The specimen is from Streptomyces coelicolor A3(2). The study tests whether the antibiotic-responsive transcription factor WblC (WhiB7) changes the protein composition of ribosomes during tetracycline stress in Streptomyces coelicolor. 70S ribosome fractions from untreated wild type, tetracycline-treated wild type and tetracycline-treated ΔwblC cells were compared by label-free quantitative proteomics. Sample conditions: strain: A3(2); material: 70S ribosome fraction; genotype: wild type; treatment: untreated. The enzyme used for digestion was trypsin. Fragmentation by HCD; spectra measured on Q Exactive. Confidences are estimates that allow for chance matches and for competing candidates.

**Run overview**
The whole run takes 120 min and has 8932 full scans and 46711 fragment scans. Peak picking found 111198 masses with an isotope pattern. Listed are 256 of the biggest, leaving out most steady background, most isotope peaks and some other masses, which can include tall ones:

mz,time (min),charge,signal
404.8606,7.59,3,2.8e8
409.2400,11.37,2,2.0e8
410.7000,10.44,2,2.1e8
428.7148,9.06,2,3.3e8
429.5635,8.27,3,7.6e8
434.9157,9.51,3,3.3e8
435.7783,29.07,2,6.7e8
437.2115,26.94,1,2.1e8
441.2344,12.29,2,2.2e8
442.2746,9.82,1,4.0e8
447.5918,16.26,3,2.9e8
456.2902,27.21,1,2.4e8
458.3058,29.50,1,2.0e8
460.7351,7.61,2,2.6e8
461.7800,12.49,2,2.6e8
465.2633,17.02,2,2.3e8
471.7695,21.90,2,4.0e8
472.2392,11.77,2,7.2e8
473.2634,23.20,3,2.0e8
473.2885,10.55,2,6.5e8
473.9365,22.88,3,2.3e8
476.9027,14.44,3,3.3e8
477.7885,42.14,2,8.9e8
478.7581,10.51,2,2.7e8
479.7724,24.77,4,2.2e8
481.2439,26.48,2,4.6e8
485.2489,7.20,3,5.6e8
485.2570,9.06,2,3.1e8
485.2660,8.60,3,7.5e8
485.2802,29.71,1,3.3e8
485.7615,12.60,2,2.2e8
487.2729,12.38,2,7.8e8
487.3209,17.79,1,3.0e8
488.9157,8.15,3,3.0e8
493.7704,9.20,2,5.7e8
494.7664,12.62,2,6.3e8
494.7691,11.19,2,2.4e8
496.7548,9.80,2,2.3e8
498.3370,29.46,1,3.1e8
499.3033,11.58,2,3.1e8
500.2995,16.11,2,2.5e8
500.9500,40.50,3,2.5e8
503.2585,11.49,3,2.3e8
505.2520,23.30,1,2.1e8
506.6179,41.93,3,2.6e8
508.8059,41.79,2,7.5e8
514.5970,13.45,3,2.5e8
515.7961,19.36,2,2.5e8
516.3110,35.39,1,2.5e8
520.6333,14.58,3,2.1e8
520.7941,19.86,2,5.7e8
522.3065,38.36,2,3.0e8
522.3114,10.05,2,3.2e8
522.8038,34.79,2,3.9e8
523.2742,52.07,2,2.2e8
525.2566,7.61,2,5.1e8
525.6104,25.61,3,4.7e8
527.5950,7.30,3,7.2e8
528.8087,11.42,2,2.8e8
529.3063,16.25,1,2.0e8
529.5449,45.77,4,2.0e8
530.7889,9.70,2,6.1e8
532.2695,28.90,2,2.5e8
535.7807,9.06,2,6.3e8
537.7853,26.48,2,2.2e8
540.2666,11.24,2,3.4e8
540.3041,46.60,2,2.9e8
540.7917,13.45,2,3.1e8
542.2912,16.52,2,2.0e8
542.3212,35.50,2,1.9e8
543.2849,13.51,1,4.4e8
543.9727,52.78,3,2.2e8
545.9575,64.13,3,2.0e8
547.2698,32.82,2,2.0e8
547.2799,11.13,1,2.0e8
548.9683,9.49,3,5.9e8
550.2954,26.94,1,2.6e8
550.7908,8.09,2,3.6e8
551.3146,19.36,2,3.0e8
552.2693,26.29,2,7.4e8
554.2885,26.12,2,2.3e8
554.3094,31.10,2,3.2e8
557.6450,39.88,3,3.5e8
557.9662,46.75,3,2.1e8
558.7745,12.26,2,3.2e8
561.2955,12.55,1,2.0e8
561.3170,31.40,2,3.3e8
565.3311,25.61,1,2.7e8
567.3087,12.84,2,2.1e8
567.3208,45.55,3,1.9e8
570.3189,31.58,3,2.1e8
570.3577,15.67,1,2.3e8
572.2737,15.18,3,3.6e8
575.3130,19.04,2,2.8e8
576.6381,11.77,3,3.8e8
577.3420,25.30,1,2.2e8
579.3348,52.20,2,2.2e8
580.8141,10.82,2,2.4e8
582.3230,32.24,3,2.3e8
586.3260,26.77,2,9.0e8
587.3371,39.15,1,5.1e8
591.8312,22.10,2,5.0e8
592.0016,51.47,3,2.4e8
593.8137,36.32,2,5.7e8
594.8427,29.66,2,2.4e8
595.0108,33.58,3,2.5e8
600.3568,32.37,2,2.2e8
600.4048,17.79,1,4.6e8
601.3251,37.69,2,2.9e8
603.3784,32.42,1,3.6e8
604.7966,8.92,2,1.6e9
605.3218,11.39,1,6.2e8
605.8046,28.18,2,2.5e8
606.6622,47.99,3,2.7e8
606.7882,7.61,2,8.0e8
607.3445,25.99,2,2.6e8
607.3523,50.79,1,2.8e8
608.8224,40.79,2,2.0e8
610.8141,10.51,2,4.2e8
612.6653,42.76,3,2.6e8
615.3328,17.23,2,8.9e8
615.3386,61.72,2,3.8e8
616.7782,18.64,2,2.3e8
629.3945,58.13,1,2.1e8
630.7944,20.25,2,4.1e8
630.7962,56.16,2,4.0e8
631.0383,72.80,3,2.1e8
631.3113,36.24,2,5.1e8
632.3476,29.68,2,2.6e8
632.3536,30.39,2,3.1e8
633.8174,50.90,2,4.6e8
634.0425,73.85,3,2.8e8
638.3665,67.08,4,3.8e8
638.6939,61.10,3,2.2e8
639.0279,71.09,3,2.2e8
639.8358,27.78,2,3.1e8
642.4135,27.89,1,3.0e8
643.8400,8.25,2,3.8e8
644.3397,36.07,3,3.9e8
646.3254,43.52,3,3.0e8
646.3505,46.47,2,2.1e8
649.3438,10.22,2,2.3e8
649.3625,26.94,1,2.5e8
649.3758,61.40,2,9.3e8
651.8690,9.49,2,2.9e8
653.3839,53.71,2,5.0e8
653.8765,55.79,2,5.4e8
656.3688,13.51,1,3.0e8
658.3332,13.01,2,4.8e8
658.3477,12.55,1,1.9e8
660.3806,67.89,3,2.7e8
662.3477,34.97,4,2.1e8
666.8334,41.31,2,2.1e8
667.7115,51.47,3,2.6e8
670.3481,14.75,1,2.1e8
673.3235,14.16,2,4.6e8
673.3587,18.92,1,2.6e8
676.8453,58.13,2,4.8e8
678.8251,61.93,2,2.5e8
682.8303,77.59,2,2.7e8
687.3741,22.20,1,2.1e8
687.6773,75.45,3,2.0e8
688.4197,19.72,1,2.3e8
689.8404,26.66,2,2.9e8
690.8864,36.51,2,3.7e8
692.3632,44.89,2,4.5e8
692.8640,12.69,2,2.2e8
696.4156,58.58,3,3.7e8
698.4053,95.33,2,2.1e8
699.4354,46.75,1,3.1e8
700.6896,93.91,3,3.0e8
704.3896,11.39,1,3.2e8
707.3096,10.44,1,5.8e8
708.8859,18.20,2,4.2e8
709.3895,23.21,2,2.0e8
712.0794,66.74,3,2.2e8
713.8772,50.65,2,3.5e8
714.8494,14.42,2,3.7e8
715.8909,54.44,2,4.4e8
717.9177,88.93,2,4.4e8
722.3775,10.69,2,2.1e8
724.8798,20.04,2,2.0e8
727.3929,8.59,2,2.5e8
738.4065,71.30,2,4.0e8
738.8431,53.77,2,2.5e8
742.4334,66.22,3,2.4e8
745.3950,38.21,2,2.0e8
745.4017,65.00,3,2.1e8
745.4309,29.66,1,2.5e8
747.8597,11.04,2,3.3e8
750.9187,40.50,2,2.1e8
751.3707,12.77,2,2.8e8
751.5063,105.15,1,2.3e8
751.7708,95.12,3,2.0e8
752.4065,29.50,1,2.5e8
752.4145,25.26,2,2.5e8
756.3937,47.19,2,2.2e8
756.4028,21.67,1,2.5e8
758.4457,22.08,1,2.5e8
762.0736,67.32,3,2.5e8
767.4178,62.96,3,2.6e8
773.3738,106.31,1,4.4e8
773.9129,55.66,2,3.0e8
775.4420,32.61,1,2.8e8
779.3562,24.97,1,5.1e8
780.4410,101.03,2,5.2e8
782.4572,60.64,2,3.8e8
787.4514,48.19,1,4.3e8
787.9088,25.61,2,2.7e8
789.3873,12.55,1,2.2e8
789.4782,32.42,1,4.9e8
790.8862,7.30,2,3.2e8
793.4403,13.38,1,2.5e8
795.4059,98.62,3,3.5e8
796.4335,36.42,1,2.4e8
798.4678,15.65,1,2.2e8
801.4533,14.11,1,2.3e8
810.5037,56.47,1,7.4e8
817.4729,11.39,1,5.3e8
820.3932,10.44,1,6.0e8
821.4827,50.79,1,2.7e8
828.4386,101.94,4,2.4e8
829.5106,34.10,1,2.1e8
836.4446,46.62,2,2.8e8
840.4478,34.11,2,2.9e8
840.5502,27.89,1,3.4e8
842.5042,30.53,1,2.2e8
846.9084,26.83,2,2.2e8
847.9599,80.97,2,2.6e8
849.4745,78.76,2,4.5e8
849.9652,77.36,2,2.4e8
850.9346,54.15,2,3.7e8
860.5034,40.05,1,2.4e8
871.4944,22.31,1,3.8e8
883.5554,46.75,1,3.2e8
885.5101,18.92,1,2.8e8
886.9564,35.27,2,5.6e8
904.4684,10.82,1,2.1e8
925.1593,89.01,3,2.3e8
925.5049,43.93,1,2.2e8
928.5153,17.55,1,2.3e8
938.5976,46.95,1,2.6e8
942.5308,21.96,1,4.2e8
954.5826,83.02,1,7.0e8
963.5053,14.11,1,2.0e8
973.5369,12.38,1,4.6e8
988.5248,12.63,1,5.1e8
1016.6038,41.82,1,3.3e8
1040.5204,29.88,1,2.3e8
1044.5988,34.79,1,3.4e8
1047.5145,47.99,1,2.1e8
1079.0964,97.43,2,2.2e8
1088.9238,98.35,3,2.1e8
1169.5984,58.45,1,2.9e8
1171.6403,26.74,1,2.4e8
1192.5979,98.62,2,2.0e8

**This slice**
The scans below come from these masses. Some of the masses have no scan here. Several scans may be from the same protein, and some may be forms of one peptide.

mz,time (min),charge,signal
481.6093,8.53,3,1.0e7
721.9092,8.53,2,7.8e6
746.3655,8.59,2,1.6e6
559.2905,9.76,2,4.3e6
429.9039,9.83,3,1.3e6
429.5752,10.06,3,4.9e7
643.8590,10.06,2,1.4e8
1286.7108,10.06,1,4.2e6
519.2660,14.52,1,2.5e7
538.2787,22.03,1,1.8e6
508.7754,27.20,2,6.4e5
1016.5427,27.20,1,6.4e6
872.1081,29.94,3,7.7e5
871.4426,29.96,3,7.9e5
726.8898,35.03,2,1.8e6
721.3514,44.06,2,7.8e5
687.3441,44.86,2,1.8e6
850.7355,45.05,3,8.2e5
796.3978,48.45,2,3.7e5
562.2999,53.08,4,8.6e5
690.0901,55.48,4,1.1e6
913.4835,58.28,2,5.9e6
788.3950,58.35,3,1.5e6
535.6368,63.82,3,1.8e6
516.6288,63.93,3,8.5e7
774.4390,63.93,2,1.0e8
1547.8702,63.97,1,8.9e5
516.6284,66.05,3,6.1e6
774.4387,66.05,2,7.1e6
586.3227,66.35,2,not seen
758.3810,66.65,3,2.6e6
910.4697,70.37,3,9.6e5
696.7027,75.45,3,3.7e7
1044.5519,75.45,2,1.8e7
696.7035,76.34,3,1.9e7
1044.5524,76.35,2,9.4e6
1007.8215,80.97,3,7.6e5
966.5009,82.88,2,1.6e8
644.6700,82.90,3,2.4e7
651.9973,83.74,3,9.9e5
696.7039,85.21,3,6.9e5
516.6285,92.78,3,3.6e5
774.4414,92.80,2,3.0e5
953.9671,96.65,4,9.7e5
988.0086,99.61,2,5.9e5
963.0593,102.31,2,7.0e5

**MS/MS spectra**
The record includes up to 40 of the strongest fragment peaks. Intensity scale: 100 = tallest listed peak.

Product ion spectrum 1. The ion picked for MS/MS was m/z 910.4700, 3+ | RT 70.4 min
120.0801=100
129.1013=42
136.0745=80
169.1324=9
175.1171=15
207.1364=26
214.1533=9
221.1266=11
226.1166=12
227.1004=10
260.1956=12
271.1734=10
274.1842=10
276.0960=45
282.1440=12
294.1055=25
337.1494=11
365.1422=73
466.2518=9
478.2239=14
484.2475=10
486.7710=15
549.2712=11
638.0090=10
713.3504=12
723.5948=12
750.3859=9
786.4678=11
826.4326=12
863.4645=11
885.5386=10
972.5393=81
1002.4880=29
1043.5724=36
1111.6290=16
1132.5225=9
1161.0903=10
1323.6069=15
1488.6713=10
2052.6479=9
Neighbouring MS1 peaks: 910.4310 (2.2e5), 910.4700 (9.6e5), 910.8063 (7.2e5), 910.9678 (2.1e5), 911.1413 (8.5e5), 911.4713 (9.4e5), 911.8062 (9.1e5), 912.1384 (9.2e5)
Fragment ions: 260.1956 y2 | 972.5393 y9 | 486.7710 y9++ | 1043.5724 y10 | 294.1055 b2 | 365.1422 b3 | 478.2239 b4 | 1488.6713 b12 | 129.1013 y1-H2O | 276.0960 b2-H2O | 1323.6069 b11-H2O | 337.1494 a3 | 226.1166 int. APG | 484.2475 int. PGSNK | 120.0801 imm(F) | 136.0745 imm(Y)
Proposed peptides: {"(carb)-SYALLDENKYTFVVAPGSNKTQIK": "40%"}
Protein: Large ribosomal subunit protein uL23 (rplW, Q9L0D8), if the peptide is right

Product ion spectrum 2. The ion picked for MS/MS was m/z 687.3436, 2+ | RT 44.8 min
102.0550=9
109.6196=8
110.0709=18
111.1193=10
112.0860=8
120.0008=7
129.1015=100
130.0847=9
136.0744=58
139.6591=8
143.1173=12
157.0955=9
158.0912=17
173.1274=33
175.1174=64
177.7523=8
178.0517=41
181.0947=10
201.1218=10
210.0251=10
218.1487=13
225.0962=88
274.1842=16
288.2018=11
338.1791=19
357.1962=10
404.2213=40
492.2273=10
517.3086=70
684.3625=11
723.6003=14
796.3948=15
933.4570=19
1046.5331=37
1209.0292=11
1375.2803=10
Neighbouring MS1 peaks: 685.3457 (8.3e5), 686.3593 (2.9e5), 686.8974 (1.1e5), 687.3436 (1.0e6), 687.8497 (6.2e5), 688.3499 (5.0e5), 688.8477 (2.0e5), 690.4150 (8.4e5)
Fragment ions: -
Proposed peptides: unassigned

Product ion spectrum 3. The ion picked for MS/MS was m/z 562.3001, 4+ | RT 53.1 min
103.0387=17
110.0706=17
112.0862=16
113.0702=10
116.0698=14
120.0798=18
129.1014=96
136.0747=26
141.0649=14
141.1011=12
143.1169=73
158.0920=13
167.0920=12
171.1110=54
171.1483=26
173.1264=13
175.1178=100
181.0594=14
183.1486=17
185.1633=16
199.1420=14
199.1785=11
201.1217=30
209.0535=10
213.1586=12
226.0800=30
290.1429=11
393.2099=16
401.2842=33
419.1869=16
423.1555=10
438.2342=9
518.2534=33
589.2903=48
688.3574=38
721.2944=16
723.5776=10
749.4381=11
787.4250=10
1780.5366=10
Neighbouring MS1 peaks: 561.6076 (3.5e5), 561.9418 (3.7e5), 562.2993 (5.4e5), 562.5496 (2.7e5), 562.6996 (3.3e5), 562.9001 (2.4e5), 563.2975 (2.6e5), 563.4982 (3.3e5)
Fragment ions: -
Proposed peptides: no reliable match

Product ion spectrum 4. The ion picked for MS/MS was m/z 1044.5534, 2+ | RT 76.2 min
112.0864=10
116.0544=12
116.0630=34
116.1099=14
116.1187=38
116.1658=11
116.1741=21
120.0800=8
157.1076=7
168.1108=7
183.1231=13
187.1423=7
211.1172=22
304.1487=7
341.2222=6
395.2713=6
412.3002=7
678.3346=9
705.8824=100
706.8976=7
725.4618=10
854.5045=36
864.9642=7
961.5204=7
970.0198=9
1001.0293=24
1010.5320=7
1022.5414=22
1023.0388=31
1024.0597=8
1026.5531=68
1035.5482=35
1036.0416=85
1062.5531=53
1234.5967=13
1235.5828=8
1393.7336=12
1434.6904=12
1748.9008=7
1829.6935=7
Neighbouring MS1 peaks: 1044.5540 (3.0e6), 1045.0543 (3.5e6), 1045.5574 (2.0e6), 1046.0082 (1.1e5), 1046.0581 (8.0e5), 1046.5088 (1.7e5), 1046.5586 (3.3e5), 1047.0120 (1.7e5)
Fragment ions: 304.1487 y3 | 1062.5531 y10 | 1234.5967 y12 | 1434.6904 y14 | 725.4618 b7 | 854.5045 b8 | 1026.5531 b10 | 705.8824 b13++ | 211.1172 b2-NH3 | 1393.7336 b13-NH3 | 1035.5482 precursor-H2O++ | 1036.0416 precursor-NH3++ | 112.0864 imm(R-NH3) | 120.0800 imm(F)
Proposed peptides: {"RAIVTLAEGDRIDIFGGPTS": "90%"}
Protein: Large ribosomal subunit protein uL23 (rplW, Q9L0D8)

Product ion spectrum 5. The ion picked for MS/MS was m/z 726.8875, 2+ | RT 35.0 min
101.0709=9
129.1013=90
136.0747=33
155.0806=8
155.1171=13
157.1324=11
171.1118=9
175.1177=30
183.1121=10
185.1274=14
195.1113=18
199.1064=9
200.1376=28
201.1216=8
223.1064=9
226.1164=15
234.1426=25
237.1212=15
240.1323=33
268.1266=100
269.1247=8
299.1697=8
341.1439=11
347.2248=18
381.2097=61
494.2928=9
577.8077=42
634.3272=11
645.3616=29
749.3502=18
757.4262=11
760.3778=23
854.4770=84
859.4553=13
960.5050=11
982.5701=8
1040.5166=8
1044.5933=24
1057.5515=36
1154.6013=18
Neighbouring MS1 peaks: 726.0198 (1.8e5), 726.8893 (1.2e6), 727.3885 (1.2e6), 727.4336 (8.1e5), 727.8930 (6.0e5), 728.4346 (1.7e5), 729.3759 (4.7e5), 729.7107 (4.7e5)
Fragment ions: 175.1177 y1 | 645.3616 y6 | 859.4553 y8 | 960.5050 y9 | 1057.5515 y10 | 1154.6013 y11 | 577.8077 y11++ | 185.1274 b2 | 299.1697 b3 | 1040.5166 y10-NH3 | 157.1324 a2 | 101.0709 imm(Q)
Proposed peptides: {"LANPPTVDAAISQR": "99%"}
Protein: histidine kinase (cvnA2, O86522)

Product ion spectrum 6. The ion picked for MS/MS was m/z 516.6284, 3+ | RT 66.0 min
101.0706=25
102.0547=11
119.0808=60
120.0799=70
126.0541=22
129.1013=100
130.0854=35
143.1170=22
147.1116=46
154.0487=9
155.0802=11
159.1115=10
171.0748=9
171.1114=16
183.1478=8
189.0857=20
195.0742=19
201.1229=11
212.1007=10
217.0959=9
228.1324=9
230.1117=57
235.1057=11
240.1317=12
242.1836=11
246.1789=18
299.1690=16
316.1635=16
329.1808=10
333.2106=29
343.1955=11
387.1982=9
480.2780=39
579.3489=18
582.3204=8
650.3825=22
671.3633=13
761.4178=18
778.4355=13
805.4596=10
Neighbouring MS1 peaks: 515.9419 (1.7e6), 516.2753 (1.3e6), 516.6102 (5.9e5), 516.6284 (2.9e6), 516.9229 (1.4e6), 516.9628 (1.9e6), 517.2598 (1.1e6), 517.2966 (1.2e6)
Fragment ions: 147.1116 y1 | 246.1789 y2 | 333.2106 y3 | 480.2780 y4 | 579.3489 y5 | 650.3825 y6 | 778.4355 y7 | 230.1117 b2 | 343.1955 b3 | 671.3633 b6 | 129.1013 y1-H2O | 130.0854 y1-NH3 | 761.4178 y7-NH3 | 212.1007 b2-H2O | 582.3204 b5-H2O | 143.1170 int. AV-CO | 171.1114 int. AV | 217.0959 int. FS-H2O | 228.1324 int. VQ | 235.1057 int. FS | 242.1836 int. IK | 299.1690 int. AVQ | 329.1808 int. KEA | 101.0706 imm(Q) | 102.0547 imm(E) | 120.0799 imm(F)
Proposed peptides: {"TQIKEAVQAVFSVK": "99%"}
Protein: Large ribosomal subunit protein uL23 (rplW, Q9L0D8)

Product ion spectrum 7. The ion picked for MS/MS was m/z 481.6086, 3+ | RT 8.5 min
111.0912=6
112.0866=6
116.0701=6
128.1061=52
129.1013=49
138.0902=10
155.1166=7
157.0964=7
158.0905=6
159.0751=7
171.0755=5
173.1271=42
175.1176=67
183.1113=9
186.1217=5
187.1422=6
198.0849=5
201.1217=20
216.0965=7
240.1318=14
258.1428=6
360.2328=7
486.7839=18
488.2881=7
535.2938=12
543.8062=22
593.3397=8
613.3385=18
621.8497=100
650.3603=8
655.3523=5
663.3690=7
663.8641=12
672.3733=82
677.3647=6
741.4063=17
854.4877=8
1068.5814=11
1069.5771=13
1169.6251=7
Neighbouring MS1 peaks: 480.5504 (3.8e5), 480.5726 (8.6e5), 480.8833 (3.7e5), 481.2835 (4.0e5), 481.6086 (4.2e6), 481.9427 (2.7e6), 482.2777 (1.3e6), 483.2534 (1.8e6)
Fragment ions: 175.1176 y1 | 360.2328 y3 | 488.2881 y4 | 486.7839 y8++ | 543.8062 y9++ | 593.3397 y10++ | 621.8497 y11++ | 672.3733 y12++ | 201.1217 b2 | 258.1428 b3 | 158.0905 y1-NH3 | 741.4063 y6-NH3 | 854.4877 y7-NH3 | 1069.5771 y9-NH3 | 535.2938 y9-NH3++ | 613.3385 y11-NH3++ | 663.3690 y12-H2O++ | 663.8641 y12-NH3++ | 183.1113 b2-H2O | 240.1318 b3-H2O | 173.1271 a2 | 129.1013 int. GV-CO | 157.0964 int. GV | 159.0751 int. TG | 186.1217 int. GK | 198.0849 int. NT-H2O | 216.0965 int. NT | 112.0866 imm(R-NH3)
Proposed peptides: {"VTGVNTINRQGKR": "99%"}
Protein: Large ribosomal subunit protein uL23 (rplW, Q9L0D8)

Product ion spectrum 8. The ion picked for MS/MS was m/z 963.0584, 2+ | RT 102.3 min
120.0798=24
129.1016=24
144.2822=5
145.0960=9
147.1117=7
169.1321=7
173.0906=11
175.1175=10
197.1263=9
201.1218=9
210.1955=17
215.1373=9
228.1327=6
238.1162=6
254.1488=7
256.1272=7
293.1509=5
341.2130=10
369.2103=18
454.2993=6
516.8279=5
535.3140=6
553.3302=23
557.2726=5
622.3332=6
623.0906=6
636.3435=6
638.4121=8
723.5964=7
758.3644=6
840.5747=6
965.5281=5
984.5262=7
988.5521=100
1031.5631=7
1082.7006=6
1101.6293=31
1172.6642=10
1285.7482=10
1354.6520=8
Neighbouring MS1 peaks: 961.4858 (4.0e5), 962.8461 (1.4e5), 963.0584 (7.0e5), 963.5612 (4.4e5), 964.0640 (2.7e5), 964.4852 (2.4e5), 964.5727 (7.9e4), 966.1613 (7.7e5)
Fragment ions: 175.1175 y1 | 636.3435 y5 | 988.5521 y9 | 1101.6293 y10 | 1172.6642 y11 | 1285.7482 y12 | 173.0906 b2 | 369.2103 b4 | 254.1488 b3-H2O | 145.0960 a2 | 341.2130 a4 | 169.1321 int. VP-CO | 197.1263 int. VP | 201.1218 int. SL | 238.1162 int. PTG-H2O | 256.1272 int. PTG | 553.3302 int. PTGLLA | 120.0798 imm(F)
Proposed peptides: {"TAVPTGLLALPGVVSLFNR": "90%"}
Protein: Hydrolase (SCO5172, Q9FBI7)

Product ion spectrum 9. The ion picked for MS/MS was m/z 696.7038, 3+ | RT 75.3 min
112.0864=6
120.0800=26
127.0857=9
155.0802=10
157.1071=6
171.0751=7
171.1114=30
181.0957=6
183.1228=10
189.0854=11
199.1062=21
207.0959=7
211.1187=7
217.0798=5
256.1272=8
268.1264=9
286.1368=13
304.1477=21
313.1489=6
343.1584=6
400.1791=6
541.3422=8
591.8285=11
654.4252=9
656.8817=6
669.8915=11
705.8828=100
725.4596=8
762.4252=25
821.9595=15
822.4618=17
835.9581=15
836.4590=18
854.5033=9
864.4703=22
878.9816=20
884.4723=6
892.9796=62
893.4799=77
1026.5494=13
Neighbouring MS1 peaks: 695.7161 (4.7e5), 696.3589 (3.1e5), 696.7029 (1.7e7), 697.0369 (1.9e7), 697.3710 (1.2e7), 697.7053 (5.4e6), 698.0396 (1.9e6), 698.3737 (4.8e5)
Same neutral mass as scan 4, in a different charge state. Shared peaks include scan 4's b7, b8, b10, b13++ and y3.
Fragment ions: 207.0959 y2 | 304.1477 y3 | 541.3422 b5 | 654.4252 b6 | 725.4596 b7 | 854.5033 b8 | 1026.5494 b10 | 591.8285 b11++ | 705.8828 b13++ | 762.4252 b14++ | 835.9581 b15++ | 864.4703 b16++ | 892.9796 b17++ | 189.0854 y2-H2O | 286.1368 y3-H2O | 343.1584 y4-H2O | 400.1791 y5-H2O | 211.1187 b2-NH3 | 884.4723 b17-NH3++ | 127.0857 int. GP-CO | 155.0802 int. GP | 171.1114 int. PT-CO | 181.0957 int. PT-H2O | 199.1062 int. PT | 256.1272 int. GPT | 313.1489 int. GGPT | 112.0864 imm(R-NH3) | 120.0800 imm(F) | 836.4590 b15++ M+1 | 893.4799 b17++ M+1
Proposed peptides: {"RAIVTLAEGDRIDIFGGPTS": "99%"}
Protein: Large ribosomal subunit protein uL23 (rplW, Q9L0D8)

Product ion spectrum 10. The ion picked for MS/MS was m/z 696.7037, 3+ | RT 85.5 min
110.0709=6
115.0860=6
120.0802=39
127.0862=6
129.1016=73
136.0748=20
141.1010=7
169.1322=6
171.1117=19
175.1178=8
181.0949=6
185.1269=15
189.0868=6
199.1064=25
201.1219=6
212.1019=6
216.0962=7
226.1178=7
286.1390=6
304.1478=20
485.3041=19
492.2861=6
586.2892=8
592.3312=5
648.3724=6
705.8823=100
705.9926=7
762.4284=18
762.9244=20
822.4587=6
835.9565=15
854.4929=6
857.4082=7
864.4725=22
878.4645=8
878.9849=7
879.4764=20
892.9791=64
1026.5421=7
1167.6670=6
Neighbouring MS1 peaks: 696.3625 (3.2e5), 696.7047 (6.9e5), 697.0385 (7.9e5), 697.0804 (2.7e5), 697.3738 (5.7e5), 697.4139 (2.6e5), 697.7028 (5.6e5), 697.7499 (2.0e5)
The same precursor as scan 9, but 10 min later. Shared peaks include that scan's b8, b10, b13++, b14++, b15++, b16++, b17++ and y3.
Fragment ions: 304.1478 y3 | 854.4929 b8 | 1026.5421 b10 | 648.3724 b12++ | 705.8823 b13++ | 762.4284 b14++ | 835.9565 b15++ | 864.4725 b16++ | 892.9791 b17++ | 189.0868 y2-H2O | 286.1390 y3-H2O | 171.1117 int. PT-CO | 181.0949 int. PT-H2O | 185.1269 int. AI | 199.1064 int. PT | 201.1219 int. VT | 212.1019 int. GGP | 120.0802 imm(F) | 762.9244 b14++ M+1
Proposed peptides: {"RAIVTLAEGDRIDIFGGPTS": "90%"}
Protein: Large ribosomal subunit protein uL23 (rplW, Q9L0D8)

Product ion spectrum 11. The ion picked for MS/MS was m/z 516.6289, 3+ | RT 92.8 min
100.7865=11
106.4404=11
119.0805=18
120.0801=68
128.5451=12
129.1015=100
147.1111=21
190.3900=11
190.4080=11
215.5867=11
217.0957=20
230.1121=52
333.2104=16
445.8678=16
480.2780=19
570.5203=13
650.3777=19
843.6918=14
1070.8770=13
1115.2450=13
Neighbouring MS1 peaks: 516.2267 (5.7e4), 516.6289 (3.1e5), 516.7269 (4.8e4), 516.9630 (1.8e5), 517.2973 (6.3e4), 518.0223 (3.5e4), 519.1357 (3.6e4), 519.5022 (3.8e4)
Same precursor as scan 6, but 27 min later. The peaks in common include that scan's b2, y1, y3, y4 and y6.
Fragment ions: 147.1111 y1 | 333.2104 y3 | 480.2780 y4 | 650.3777 y6 | 230.1121 b2 | 129.1015 y1-H2O | 120.0801 imm(F)
Proposed peptides: {"TQIKEAVQAVFSVK": "90%"}
Protein: Large ribosomal subunit protein uL23 (rplW, Q9L0D8)

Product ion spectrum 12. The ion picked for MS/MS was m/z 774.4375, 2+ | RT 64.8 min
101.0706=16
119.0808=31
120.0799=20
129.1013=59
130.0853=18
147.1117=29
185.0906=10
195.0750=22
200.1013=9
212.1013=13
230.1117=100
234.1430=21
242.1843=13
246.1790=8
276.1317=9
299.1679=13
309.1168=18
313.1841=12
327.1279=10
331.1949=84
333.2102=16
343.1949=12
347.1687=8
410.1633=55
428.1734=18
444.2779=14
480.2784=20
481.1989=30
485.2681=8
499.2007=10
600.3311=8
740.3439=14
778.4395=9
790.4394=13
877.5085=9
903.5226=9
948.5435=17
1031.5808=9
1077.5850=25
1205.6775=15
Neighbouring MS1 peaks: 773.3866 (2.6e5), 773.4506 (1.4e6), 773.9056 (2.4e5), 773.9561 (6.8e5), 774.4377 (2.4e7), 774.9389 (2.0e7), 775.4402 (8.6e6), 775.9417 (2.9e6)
The same neutral mass as scan 6, in a different charge state. Shared peaks include that scan's b2, b3, y1, y2, y3, y4 and y7.
Fragment ions: 147.1117 y1 | 246.1790 y2 | 333.2102 y3 | 480.2784 y4 | 778.4395 y7 | 877.5085 y8 | 948.5435 y9 | 1077.5850 y10 | 1205.6775 y11 | 230.1117 b2 | 343.1949 b3 | 600.3311 b5 | 485.2681 b9++ | 129.1013 y1-H2O | 130.0853 y1-NH3 | 212.1013 b2-H2O | 299.1679 int. AVQ | 101.0706 imm(Q) | 120.0799 imm(F)
Proposed peptides: {"TQIKEAVQAVFSVK": "99%"}
Protein: Large ribosomal subunit protein uL23 (rplW, Q9L0D8)

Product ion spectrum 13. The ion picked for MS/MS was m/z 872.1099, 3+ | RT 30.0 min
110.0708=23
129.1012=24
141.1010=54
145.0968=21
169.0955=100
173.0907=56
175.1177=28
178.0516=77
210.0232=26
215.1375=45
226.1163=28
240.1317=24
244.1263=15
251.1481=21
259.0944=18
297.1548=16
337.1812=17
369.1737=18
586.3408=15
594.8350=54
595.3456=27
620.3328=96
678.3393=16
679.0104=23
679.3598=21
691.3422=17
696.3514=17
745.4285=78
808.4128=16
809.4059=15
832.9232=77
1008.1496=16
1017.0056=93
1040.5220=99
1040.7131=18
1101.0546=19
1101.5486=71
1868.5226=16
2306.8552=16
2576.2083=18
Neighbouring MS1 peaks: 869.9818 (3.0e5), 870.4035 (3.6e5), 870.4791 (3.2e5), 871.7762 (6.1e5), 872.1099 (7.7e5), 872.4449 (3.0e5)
Fragment ions: 175.1177 y1 | 620.3328 y12++ | 832.9232 y16++ | 1017.0056 y20++ | 1101.0546 y22++ | 173.0907 b2 | 244.1263 b3 | 226.1163 b3-H2O | 145.0968 a2 | 240.1317 int. AAP | 297.1548 int. PQA | 369.1737 int. PAAE | 1101.5486 y22++ M+1
Proposed peptides: {"TAAPAPAPAAEPQAEPPAPSGGRFTPR via the M+2 peak": "90%"}
Protein: histidine kinase (cvnA2, O86522)

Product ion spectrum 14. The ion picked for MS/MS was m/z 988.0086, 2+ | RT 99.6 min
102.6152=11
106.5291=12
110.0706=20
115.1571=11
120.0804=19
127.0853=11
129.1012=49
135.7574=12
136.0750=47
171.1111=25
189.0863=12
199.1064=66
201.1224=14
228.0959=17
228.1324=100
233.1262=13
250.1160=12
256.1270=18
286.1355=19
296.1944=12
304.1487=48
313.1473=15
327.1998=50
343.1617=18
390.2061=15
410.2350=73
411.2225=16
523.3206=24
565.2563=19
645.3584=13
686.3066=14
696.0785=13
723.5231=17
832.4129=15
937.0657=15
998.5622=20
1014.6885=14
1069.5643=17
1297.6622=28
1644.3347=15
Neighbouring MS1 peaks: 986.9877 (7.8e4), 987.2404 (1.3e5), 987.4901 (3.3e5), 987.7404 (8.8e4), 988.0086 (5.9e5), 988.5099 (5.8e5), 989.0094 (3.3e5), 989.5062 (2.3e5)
Fragment ions: 304.1487 y3 | 565.2563 y6 | 228.1324 b2 | 327.1998 b3 | 1069.5643 b10 | 1297.6622 b12 | 189.0863 y2-H2O | 286.1355 y3-H2O | 343.1617 y4-H2O | 410.2350 b4-H2O | 523.3206 b5-H2O | 171.1111 int. PT-CO | 199.1064 int. PT | 201.1224 int. VT | 256.1270 int. GPT | 313.1473 int. GGPT | 120.0804 imm(F)
Proposed peptides: {"(carb)-AIVTLAEGDRIDIFGGPTS": "40%"}
Protein: Large ribosomal subunit protein uL23 (rplW, Q9L0D8), if the peptide is right

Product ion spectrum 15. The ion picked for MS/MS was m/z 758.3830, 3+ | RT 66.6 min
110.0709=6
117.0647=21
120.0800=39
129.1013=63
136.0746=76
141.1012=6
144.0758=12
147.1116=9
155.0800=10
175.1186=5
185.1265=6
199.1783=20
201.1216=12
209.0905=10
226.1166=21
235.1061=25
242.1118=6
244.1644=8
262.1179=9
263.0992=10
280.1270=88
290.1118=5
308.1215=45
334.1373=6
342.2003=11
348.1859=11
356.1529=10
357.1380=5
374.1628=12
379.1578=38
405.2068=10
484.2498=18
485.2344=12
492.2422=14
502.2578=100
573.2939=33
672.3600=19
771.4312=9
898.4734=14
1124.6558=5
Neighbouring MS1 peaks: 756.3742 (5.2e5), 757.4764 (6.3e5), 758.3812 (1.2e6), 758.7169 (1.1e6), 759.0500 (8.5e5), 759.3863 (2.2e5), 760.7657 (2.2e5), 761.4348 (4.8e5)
Fragment ions: 147.1116 y1 | 348.1859 y3 | 405.2068 y4 | 502.2578 y5 | 573.2939 y6 | 672.3600 y7 | 771.4312 y8 | 308.1215 b2 | 379.1578 b3 | 492.2422 b4 | 129.1013 y1-H2O | 484.2498 y5-H2O | 485.2344 y5-NH3 | 290.1118 b2-H2O | 117.0647 a1 | 280.1270 a2 | 155.0800 int. PG | 185.1265 int. AL | 226.1166 int. APG | 235.1061 int. YA | 242.1118 int. PGS | 342.2003 int. LLD | 356.1529 int. PGSN | 120.0800 imm(F) | 136.0746 imm(Y)
Proposed peptides: {"(cam)-SYALLDENKYTFVVAPGSNK": "75%"}
Protein: Large ribosomal subunit protein uL23 (rplW, Q9L0D8), if the peptide is right

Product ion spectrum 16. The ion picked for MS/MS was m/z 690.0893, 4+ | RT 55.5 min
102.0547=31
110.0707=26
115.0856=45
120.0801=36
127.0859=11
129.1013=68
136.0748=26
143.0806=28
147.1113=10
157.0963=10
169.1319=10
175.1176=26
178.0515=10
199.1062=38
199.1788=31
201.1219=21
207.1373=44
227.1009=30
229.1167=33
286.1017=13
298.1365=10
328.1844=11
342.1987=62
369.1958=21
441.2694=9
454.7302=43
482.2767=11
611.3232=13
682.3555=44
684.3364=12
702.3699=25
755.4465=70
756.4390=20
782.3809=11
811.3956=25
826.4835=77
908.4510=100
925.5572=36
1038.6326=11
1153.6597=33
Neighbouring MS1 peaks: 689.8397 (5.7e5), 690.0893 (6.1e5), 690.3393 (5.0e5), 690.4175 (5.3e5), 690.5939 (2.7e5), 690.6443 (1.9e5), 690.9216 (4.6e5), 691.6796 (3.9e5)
Fragment ions: 175.1176 y1 | 369.1958 y3 | 482.2767 y4 | 611.3232 y5 | 682.3555 y6 | 811.3956 y7 | 908.4510 y8 | 454.7302 y8++ | 143.0806 b2 | 115.0856 a2 | 298.1365 int. PEA | 102.0547 imm(E) | 110.0707 imm(H) | 136.0748 imm(Y)
Proposed peptides: {"AASSEVEQYERIELSGVPEAEIHGR via the M+1 peak": "90%"}
Protein: histidine kinase (cvnA2, O86522)

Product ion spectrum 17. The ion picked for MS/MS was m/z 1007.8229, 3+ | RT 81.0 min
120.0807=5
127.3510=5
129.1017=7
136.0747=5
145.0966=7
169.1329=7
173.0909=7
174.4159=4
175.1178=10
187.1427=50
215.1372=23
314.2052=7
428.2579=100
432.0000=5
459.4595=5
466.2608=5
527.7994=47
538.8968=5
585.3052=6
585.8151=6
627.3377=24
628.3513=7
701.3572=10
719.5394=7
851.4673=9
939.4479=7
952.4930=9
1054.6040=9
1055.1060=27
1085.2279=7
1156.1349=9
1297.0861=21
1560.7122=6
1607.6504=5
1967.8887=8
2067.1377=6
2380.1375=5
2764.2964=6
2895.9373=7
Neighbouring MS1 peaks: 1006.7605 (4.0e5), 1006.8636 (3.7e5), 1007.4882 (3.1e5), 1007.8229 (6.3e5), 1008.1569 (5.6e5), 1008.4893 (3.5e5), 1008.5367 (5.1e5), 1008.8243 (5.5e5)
Fragment ions: 175.1178 y1 | 428.2579 y4 | 527.7994 y9++ | 173.0909 b2 | 1297.0861 b23++ | 145.0966 a2 | 120.0807 imm(F) | 136.0747 imm(Y)
Proposed peptides: {"TAAELGFDDSRYAEIPDDIRELDPVGR via the M+1 peak": "60%"}
Protein: histidine kinase (cvnA2, O86522), if the peptide is right

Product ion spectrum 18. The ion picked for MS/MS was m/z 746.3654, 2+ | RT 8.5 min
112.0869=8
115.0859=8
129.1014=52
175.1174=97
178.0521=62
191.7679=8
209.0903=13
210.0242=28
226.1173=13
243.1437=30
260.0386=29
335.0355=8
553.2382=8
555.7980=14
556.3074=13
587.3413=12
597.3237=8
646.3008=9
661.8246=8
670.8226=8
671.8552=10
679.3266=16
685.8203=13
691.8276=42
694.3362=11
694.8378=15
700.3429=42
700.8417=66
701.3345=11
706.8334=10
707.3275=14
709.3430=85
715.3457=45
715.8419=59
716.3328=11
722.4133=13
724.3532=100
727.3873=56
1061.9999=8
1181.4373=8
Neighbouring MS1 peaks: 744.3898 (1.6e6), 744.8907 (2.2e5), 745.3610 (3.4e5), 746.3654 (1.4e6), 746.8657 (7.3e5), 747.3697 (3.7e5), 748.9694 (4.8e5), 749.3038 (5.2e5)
Fragment ions: -
Proposed peptides: no peptide assigned

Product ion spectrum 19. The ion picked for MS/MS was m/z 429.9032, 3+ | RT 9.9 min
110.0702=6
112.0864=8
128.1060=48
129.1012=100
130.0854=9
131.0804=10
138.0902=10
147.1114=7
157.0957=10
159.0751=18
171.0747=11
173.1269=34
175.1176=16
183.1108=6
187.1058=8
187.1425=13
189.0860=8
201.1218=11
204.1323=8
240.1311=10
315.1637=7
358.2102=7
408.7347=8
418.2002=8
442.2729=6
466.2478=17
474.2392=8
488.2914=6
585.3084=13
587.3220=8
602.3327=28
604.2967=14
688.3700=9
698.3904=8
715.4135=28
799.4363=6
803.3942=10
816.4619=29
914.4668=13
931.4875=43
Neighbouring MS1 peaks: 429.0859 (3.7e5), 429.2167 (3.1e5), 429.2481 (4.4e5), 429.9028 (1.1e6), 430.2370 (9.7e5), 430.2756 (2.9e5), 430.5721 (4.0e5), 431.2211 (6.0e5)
Fragment ions: 147.1114 y1 | 204.1323 y2 | 488.2914 y4 | 602.3327 y5 | 715.4135 y6 | 358.2102 y6++ | 816.4619 y7 | 408.7347 y7++ | 931.4875 y8 | 466.2478 y8++ | 201.1218 b2 | 129.1012 y1-H2O | 130.0854 y1-NH3 | 187.1058 y2-NH3 | 315.1637 y3-NH3 | 585.3084 y5-NH3 | 698.3904 y6-NH3 | 799.4363 y7-NH3 | 914.4668 y8-NH3 | 183.1108 b2-H2O | 240.1311 b3-H2O | 173.1269 a2 | 131.0804 int. TG-CO | 157.0957 int. GV | 159.0751 int. TG | 112.0864 imm(R-NH3)
Proposed peptides: {"VTGVN(deam)TINRQGK": "99%"}
Protein: Large ribosomal subunit protein uL23 (rplW, Q9L0D8)

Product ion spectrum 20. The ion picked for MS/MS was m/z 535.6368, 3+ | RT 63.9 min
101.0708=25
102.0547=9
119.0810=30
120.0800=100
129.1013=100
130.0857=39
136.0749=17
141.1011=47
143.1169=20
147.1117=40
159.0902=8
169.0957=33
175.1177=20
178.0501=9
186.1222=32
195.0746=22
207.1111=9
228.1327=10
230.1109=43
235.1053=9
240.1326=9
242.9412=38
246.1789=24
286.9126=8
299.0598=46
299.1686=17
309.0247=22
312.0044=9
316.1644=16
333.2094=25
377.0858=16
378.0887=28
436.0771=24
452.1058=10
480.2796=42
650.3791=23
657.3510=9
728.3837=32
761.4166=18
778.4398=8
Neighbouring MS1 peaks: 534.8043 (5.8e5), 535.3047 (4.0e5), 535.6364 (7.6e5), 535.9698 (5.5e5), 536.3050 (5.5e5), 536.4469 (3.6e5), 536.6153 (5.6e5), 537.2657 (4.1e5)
Compared with scan 11, this peptide measures about 57.02 Da heavier. The peaks in common include scan 11's b2, y1, y3, y4 and y6.
Fragment ions: 147.1117 y1 | 246.1789 y2 | 333.2094 y3 | 480.2796 y4 | 650.3791 y6 | 778.4398 y7 | 230.1109 b2 | 657.3510 b5 | 728.3837 b6 | 129.1013 y1-H2O | 130.0857 y1-NH3 | 761.4166 y7-NH3 | 299.1686 int. AVQ | 101.0708 imm(Q) | 102.0547 imm(E) | 120.0800 imm(F)
Proposed peptides: {"TQIK(cam)EAVQAVFSVK": "60%", "TQIKE(cam)AVQAVFSVK": "10%"}
Too few site-determining ions to place the modification firmly.
Protein: Large ribosomal subunit protein uL23 (rplW, Q9L0D8), if the peptide is right

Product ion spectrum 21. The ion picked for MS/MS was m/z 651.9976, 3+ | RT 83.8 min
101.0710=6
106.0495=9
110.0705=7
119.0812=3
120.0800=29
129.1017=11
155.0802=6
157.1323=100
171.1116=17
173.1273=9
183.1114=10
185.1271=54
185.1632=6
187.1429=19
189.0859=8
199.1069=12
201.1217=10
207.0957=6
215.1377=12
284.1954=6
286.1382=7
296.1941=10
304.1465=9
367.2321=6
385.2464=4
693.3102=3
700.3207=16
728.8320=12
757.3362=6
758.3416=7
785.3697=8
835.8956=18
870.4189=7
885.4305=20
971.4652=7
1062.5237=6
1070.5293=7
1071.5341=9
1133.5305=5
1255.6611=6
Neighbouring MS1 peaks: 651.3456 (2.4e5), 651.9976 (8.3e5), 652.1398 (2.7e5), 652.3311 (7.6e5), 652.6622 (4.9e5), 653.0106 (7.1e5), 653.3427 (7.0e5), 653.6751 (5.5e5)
Fragment ions: 106.0495 y1 | 207.0957 y2 | 304.1465 y3 | 693.3102 y13++ | 728.8320 y14++ | 785.3697 y15++ | 835.8956 y16++ | 885.4305 y17++ | 185.1271 b2 | 284.1954 b3 | 385.2464 b4 | 189.0859 y2-H2O | 286.1382 y3-H2O | 367.2321 b4-H2O | 157.1323 a2 | 155.0802 int. GP | 171.1116 int. PT-CO | 173.1273 int. VT-CO | 183.1114 int. VT-H2O | 187.1429 int. TL-CO | 199.1069 int. PT | 201.1217 int. VT | 215.1377 int. TL | 120.0800 imm(F)
Proposed peptides: {"AIVTLAEGDRIDIFGGPTS with a sodium ion in place of a proton (+21.982 Da); the site is not settled": "40%"}
Protein: Large ribosomal subunit protein uL23 (rplW, Q9L0D8), if the peptide is right

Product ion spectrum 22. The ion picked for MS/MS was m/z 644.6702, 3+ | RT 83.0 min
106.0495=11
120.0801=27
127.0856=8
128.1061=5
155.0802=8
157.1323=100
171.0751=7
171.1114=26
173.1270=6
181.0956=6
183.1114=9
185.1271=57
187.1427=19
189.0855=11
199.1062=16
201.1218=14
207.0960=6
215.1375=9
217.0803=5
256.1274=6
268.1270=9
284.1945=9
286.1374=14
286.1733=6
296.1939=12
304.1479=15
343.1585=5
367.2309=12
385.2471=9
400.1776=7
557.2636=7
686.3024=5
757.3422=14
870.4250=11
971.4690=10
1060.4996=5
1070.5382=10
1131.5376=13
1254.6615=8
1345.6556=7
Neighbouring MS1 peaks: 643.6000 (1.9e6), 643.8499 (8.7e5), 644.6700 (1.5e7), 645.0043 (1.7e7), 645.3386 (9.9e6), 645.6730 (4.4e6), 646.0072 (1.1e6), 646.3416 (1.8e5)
Fragment ions: 106.0495 y1 | 207.0960 y2 | 304.1479 y3 | 185.1271 b2 | 284.1945 b3 | 1254.6615 b12 | 189.0855 y2-H2O | 286.1374 y3-H2O | 343.1585 y4-H2O | 400.1776 y5-H2O | 367.2309 b4-H2O | 157.1323 a2 | 127.0856 int. GP-CO | 155.0802 int. GP | 171.1114 int. PT-CO | 173.1270 int. VT-CO | 181.0956 int. PT-H2O | 183.1114 int. VT-H2O | 187.1427 int. TL-CO | 199.1062 int. PT | 201.1218 int. VT | 215.1375 int. TL | 256.1274 int. GPT | 286.1733 int. TLA | 120.0801 imm(F)
Proposed peptides: {"AIVTLAEGDRIDIFGGPTS": "90%"}
Protein: Large ribosomal subunit protein uL23 (rplW, Q9L0D8)

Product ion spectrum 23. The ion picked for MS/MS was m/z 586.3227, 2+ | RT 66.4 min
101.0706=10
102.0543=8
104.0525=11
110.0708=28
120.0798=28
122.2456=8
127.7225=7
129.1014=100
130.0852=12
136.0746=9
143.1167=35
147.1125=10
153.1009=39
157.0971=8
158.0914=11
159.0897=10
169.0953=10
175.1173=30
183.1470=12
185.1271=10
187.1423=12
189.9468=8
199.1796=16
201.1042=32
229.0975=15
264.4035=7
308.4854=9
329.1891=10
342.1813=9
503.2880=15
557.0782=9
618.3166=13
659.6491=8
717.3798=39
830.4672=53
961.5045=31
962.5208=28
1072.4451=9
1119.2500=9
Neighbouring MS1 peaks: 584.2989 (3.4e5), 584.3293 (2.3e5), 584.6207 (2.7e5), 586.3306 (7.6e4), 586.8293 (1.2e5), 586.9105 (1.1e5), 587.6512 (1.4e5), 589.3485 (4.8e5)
Fragment ions: 175.1173 y1 | 503.2880 y4 | 618.3166 y5 | 717.3798 y6 | 830.4672 y7 | 961.5045 y8 | 342.1813 b3 | 158.0914 y1-NH3 | 183.1470 a2 | 101.0706 imm(Q) | 104.0525 imm(M)
Proposed peptides: {"LPMLVDQLSR": "90%"}
Protein: histidine kinase (cvnA2, O86522)

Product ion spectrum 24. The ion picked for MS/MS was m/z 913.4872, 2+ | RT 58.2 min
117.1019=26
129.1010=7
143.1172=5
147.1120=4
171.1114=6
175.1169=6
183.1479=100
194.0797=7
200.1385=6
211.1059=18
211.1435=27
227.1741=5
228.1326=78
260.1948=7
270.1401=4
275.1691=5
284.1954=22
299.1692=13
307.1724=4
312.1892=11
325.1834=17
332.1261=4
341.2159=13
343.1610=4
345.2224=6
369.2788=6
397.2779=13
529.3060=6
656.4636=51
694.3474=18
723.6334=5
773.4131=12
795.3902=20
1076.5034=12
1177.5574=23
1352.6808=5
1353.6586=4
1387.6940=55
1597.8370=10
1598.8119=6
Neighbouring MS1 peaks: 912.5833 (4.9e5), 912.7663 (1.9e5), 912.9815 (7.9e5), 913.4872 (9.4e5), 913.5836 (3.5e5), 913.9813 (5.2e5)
Fragment ions: 175.1169 y1 | 345.2224 y3 | 773.4131 y7 | 1076.5034 y10 | 1177.5574 y11 | 1387.6940 y13 | 694.3474 y13++ | 1597.8370 y15 | 228.1326 b2 | 325.1834 b3 | 211.1059 b2-NH3 | 307.1724 b3-H2O | 200.1385 a2 | 143.1172 int. IG-CO | 171.1114 int. IG | 183.1479 int. PI-CO | 211.1435 int. PI | 312.1892 int. PIT
Proposed peptides: {"VQPIPITSTDEIGEVAR via the M+1 peak": "99%"}
Protein: histidine kinase (cvnA2, O86522)

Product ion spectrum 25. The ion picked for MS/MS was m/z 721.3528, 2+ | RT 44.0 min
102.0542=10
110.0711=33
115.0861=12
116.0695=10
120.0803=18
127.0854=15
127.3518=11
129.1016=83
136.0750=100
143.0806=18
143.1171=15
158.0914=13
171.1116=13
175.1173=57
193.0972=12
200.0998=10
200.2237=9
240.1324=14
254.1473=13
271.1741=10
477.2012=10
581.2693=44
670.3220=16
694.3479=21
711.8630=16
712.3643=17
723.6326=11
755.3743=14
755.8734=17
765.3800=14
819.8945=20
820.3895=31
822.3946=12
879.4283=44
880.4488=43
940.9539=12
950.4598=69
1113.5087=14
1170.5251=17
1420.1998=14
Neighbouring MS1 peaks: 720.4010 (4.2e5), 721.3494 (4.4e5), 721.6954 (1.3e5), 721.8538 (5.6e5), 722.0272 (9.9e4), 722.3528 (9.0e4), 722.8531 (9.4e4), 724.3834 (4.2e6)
Fragment ions: 175.1173 y1 | 581.2693 y4 | 694.3479 y5 | 765.3800 y6 | 879.4283 y7 | 950.4598 y8 | 1113.5087 y9 | 1170.5251 y10 | 158.0914 y1-NH3 | 254.1473 b3-H2O | 143.1171 int. LG-CO | 171.1116 int. LG | 102.0542 imm(E) | 136.0750 imm(Y)
Proposed peptides: {"ASLGYANALYNER": "99%"}
Protein: histidine kinase (cvnA2, O86522)

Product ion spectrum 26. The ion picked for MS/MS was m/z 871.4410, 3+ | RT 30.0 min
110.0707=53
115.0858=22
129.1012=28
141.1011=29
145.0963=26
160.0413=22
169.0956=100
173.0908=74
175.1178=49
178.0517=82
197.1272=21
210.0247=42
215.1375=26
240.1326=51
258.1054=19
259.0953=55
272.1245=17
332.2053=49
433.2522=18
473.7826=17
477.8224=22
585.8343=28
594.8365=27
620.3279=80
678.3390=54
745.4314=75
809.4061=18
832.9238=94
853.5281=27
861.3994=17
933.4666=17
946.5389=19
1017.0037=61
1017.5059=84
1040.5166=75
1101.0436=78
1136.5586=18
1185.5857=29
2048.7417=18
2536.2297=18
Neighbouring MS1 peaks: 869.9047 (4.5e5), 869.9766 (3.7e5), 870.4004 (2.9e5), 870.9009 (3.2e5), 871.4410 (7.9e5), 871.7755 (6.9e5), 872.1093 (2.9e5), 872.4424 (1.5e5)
Fragment ions: 175.1178 y1 | 620.3279 y12++ | 832.9238 y16++ | 1017.0037 y20++ | 1101.0436 y22++ | 1136.5586 y23++ | 173.0908 b2 | 145.0963 a2 | 240.1326 int. AAP | 1017.5059 y20++ M+1
Proposed peptides: {"TAAPAPAPAAEPQAEPPAPSGGRFTPR": "90%"}
Protein: histidine kinase (cvnA2, O86522)

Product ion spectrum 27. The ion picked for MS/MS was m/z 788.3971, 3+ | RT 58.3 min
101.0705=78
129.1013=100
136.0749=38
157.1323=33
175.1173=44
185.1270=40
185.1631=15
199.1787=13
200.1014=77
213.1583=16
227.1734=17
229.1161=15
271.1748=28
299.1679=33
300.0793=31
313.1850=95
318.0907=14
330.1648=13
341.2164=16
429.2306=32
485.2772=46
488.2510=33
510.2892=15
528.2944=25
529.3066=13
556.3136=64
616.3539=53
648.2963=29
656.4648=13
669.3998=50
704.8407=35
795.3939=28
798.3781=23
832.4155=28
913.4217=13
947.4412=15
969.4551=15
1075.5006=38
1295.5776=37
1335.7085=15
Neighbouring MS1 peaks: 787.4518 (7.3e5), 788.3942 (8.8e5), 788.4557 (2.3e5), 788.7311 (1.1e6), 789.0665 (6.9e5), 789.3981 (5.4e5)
Fragment ions: 175.1173 y1 | 488.2510 y5 | 616.3539 y6 | 832.4155 y8 | 947.4412 y9 | 1075.5006 y10 | 1295.5776 y12 | 648.2963 y12++ | 704.8407 y13++ | 969.4551 y18++ | 185.1270 b2 | 313.1850 b3 | 157.1323 a2 | 300.0793 int. DDS-H2O | 318.0907 int. DDS | 101.0705 imm(Q) | 136.0749 imm(Y)
Proposed peptides: {"IAQLLDDSVIGYQDTDKGNAAR": "99%"}
Protein: ESAT-6-like protein (SCO5725, O86644)

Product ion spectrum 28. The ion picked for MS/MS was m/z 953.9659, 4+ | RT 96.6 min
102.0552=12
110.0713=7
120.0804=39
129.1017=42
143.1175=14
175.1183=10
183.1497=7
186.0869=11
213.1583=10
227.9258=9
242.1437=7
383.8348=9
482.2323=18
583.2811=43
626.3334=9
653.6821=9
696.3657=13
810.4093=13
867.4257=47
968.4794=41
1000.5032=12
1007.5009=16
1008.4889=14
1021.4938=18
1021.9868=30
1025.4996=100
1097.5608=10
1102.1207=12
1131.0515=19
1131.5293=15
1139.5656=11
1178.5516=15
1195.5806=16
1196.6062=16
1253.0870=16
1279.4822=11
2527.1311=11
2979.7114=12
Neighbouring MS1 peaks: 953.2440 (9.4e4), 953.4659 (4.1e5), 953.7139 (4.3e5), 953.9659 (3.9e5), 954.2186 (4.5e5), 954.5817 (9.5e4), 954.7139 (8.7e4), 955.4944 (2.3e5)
Fragment ions: 175.1183 y1 | 482.2323 y4 | 583.2811 y5 | 696.3657 y6 | 810.4093 y7 | 867.4257 y8 | 968.4794 y9 | 1025.4996 y10 | 1021.4938 b19++ | 1139.5656 b33+++ | 1178.5516 b22-H2O++ | 186.0869 int. AN | 102.0552 imm(E) | 110.0713 imm(H) | 120.0804 imm(F) | 1021.9868 b19++ M+1
Proposed peptides: {"LKGVETEEGYTGVAHPLMEFANELGLGTGNITSYGR via the M+2 peak": "70%", "LKGVETEEGYTGVAHPLMEFAN(deam)ELGLGTGNITSYGR via the M+1 peak": "20%"}
Deamidation and a 13C precursor both add about 1 Da.
Protein: histidine kinase (cvnA2, O86522)

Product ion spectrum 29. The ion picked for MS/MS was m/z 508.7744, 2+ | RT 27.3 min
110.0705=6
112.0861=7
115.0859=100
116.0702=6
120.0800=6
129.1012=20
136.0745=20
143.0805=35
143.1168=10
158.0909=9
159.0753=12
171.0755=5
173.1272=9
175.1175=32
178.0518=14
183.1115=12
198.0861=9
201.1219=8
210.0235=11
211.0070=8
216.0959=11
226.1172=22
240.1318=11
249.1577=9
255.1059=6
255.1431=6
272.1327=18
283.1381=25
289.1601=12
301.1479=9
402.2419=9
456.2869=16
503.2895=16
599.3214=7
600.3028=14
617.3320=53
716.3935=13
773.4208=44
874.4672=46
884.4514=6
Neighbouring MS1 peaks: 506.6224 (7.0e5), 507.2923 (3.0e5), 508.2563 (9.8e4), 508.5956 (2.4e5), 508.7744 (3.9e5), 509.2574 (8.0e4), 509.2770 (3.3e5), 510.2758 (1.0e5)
Fragment ions: 175.1175 y1 | 289.1601 y2 | 402.2419 y3 | 503.2895 y4 | 617.3320 y5 | 716.3935 y6 | 773.4208 y7 | 874.4672 y8 | 143.0805 b1 | 301.1479 b3 | 158.0909 y1-NH3 | 272.1327 y2-NH3 | 599.3214 y5-H2O | 600.3028 y5-NH3 | 226.1172 b2-H2O | 283.1381 b3-H2O | 115.0859 a1 | 159.0753 int. TG | 198.0861 int. NT-H2O | 216.0959 int. NT | 112.0861 imm(R-NH3)
Proposed peptides: {"(carb)-VTGVNTINR": "90%"}
Protein: Large ribosomal subunit protein uL23 (rplW, Q9L0D8)

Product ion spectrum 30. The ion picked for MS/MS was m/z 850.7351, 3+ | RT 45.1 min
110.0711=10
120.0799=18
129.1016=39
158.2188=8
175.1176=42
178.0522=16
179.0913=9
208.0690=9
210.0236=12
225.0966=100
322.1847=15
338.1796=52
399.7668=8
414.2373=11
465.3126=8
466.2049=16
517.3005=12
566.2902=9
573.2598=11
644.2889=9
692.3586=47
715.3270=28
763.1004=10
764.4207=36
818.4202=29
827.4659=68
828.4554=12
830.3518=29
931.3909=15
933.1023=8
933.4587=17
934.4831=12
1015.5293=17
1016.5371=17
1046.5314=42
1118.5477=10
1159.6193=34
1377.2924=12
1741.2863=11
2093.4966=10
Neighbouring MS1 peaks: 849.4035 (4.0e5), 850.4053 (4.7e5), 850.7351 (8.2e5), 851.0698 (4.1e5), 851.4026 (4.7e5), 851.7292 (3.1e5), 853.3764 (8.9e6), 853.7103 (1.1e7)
Fragment ions: 175.1176 y1 | 827.4659 y8 | 414.2373 y8++ | 1015.5293 y10 | 573.2598 b5 | 644.2889 b6 | 715.3270 b7 | 830.3518 b8 | 931.3909 b9 | 466.2049 b9++ | 120.0799 imm(F) | 1016.5371 y10 M+1
Proposed peptides: {"RATDEAADTFDAAAQGMPGKAGLER via the M+1 peak": "90%"}
Protein: histidine kinase (cvnA2, O86522)

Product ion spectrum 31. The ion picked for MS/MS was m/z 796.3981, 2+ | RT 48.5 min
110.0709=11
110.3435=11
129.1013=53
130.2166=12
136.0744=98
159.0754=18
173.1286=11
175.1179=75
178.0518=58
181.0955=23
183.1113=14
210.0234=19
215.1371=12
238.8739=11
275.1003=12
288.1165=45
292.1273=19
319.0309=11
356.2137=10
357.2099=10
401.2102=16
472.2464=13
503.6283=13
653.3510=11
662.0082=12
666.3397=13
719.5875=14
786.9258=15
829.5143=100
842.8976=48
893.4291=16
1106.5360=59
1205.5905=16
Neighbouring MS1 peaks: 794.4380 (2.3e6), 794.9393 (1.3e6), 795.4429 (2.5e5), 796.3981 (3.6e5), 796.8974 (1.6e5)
Fragment ions: 175.1179 y1 | 401.2102 y3 | 472.2464 y4 | 1106.5360 y10 | 159.0754 b2 | 288.1165 b3 | 136.0744 imm(Y)
Proposed peptides: {"TGEVVGSVDYLAPER": "90%"}
Protein: non-specific serine/threonine protein kinase (pkaD, Q9L0I0)

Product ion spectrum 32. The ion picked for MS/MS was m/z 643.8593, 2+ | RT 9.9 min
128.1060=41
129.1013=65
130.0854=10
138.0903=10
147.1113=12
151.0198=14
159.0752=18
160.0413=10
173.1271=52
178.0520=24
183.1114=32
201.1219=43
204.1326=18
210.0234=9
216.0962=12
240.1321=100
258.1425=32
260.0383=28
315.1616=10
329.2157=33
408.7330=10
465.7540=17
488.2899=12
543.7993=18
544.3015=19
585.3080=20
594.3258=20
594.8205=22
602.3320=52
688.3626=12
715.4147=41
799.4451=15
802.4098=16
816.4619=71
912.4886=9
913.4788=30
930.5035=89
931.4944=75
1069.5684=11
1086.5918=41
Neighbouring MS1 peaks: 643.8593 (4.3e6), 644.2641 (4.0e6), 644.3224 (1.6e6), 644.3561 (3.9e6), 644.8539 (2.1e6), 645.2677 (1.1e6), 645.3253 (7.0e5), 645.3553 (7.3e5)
Relative to scan 19, this peptide measures about 0.98 Da lighter. Shared peaks include that scan's b2, y1, y2, y4, y5, y6, y7 and y7++. Moved by the same mass, divided by the ion's charge: that scan's y8 to 930.5035, y8++ to 465.7540.
Fragment ions: 147.1113 y1 | 204.1326 y2 | 488.2899 y4 | 602.3320 y5 | 715.4147 y6 | 816.4619 y7 | 408.7330 y7++ | 930.5035 y8 | 465.7540 y8++ | 1086.5918 y10 | 543.7993 y10++ | 594.3258 y11++ | 201.1219 b2 | 258.1425 b3 | 129.1013 y1-H2O | 130.0854 y1-NH3 | 315.1616 y3-NH3 | 585.3080 y5-NH3 | 912.4886 y8-H2O | 913.4788 y8-NH3 | 1069.5684 y10-NH3 | 183.1114 b2-H2O | 240.1321 b3-H2O | 173.1271 a2 | 159.0752 int. TG | 216.0962 int. NT | 544.3015 y10++ M+1
Proposed peptides: {"VTGVNTINRQGK": "99%"}
Protein: Large ribosomal subunit protein uL23 (rplW, Q9L0D8)

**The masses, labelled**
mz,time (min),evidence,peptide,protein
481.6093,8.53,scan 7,VTGVNTINRQGKR,rplW
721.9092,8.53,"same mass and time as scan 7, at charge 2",VTGVNTINRQGKR,rplW
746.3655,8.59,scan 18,unlabelled,-
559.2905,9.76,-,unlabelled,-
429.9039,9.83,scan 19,VTGVN(deam)TINRQGK,rplW
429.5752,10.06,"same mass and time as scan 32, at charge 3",VTGVNTINRQGK,rplW
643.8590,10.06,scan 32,VTGVNTINRQGK,rplW
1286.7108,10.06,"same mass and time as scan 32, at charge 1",VTGVNTINRQGK,rplW
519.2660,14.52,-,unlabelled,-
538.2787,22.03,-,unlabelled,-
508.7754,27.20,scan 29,(carb)-VTGVNTINR,rplW
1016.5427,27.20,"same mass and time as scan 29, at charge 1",(carb)-VTGVNTINR,rplW
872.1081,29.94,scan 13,TAAPAPAPAAEPQAEPPAPSGGRFTPR via the M+2 peak,cvnA2
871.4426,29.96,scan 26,TAAPAPAPAAEPQAEPPAPSGGRFTPR,cvnA2
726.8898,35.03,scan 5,LANPPTVDAAISQR,cvnA2
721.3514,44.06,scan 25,ASLGYANALYNER,cvnA2
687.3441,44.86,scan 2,unlabelled,-
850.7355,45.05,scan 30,RATDEAADTFDAAAQGMPGKAGLER via the M+1 peak,cvnA2
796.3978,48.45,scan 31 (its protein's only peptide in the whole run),TGEVVGSVDYLAPER,pkaD (rests on one peptide)
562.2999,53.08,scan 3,unlabelled,-
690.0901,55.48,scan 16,AASSEVEQYERIELSGVPEAEIHGR via the M+1 peak,cvnA2
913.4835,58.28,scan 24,VQPIPITSTDEIGEVAR via the M+1 peak,cvnA2
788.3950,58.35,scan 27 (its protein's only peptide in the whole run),IAQLLDDSVIGYQDTDKGNAAR,ESAT-6-like protein (O86644) (rests on one peptide)
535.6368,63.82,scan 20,TQIK(cam)EAVQAVFSVK (uncertain),"rplW, if the peptide is right"
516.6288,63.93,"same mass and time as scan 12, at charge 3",TQIKEAVQAVFSVK,rplW
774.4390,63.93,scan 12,TQIKEAVQAVFSVK,rplW
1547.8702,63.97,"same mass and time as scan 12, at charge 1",TQIKEAVQAVFSVK,rplW
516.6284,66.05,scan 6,TQIKEAVQAVFSVK,rplW
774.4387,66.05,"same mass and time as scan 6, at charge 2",TQIKEAVQAVFSVK,rplW
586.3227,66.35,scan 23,LPMLVDQLSR,cvnA2
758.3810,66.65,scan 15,(cam)-SYALLDENKYTFVVAPGSNK (uncertain),"rplW, if the peptide is right"
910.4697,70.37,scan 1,(carb)-SYALLDENKYTFVVAPGSNKTQIK (only a guess),"rplW, if the peptide is right"
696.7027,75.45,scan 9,RAIVTLAEGDRIDIFGGPTS,rplW
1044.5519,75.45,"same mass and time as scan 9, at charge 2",RAIVTLAEGDRIDIFGGPTS,rplW
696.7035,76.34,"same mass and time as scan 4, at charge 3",RAIVTLAEGDRIDIFGGPTS,rplW
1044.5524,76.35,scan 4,RAIVTLAEGDRIDIFGGPTS,rplW
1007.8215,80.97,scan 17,TAAELGFDDSRYAEIPDDIRELDPVGR via the M+1 peak (uncertain),"cvnA2, if the peptide is right"
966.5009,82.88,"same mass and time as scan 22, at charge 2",AIVTLAEGDRIDIFGGPTS,rplW
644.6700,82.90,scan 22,AIVTLAEGDRIDIFGGPTS,rplW
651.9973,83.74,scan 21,AIVTLAEGDRIDIFGGPTS with a sodium ion in place of a proton (+21.982 Da); the site is not settled (only a guess),"rplW, if the peptide is right"
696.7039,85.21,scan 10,RAIVTLAEGDRIDIFGGPTS,rplW
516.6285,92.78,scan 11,TQIKEAVQAVFSVK,rplW
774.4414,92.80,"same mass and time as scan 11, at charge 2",TQIKEAVQAVFSVK,rplW
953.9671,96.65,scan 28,LKGVETEEGYTGVAHPLMEFANELGLGTGNITSYGR via the M+2 peak (uncertain),cvnA2
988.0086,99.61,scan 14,(carb)-AIVTLAEGDRIDIFGGPTS (only a guess),"rplW, if the peptide is right"
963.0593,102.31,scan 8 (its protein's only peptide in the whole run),TAVPTGLLALPGVVSLFNR,Hydrolase (Q9FBI7) (rests on one peptide)

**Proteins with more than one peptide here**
- Scans 4, 6, 7, 9, 10, 11, 12, 19, 22, 29 and 32: 6 peptides of Large ribosomal subunit protein uL23 (rplW, Q9L0D8). These scans cover residues 79-105 and 120-139 of its 139 residues. Scans 1, 14, 15, 20 and 21 may belong here too.
- Scans 5, 13, 16, 23, 24, 25, 26, 28 and 30: 8 peptides of histidine kinase (cvnA2, O86522). These scans cover residues 46-72, 121-133, 156-180, 204-239, 449-458, 468-484, 586-610 and 671-684 of its 1111 residues. Scan 17 may belong here too.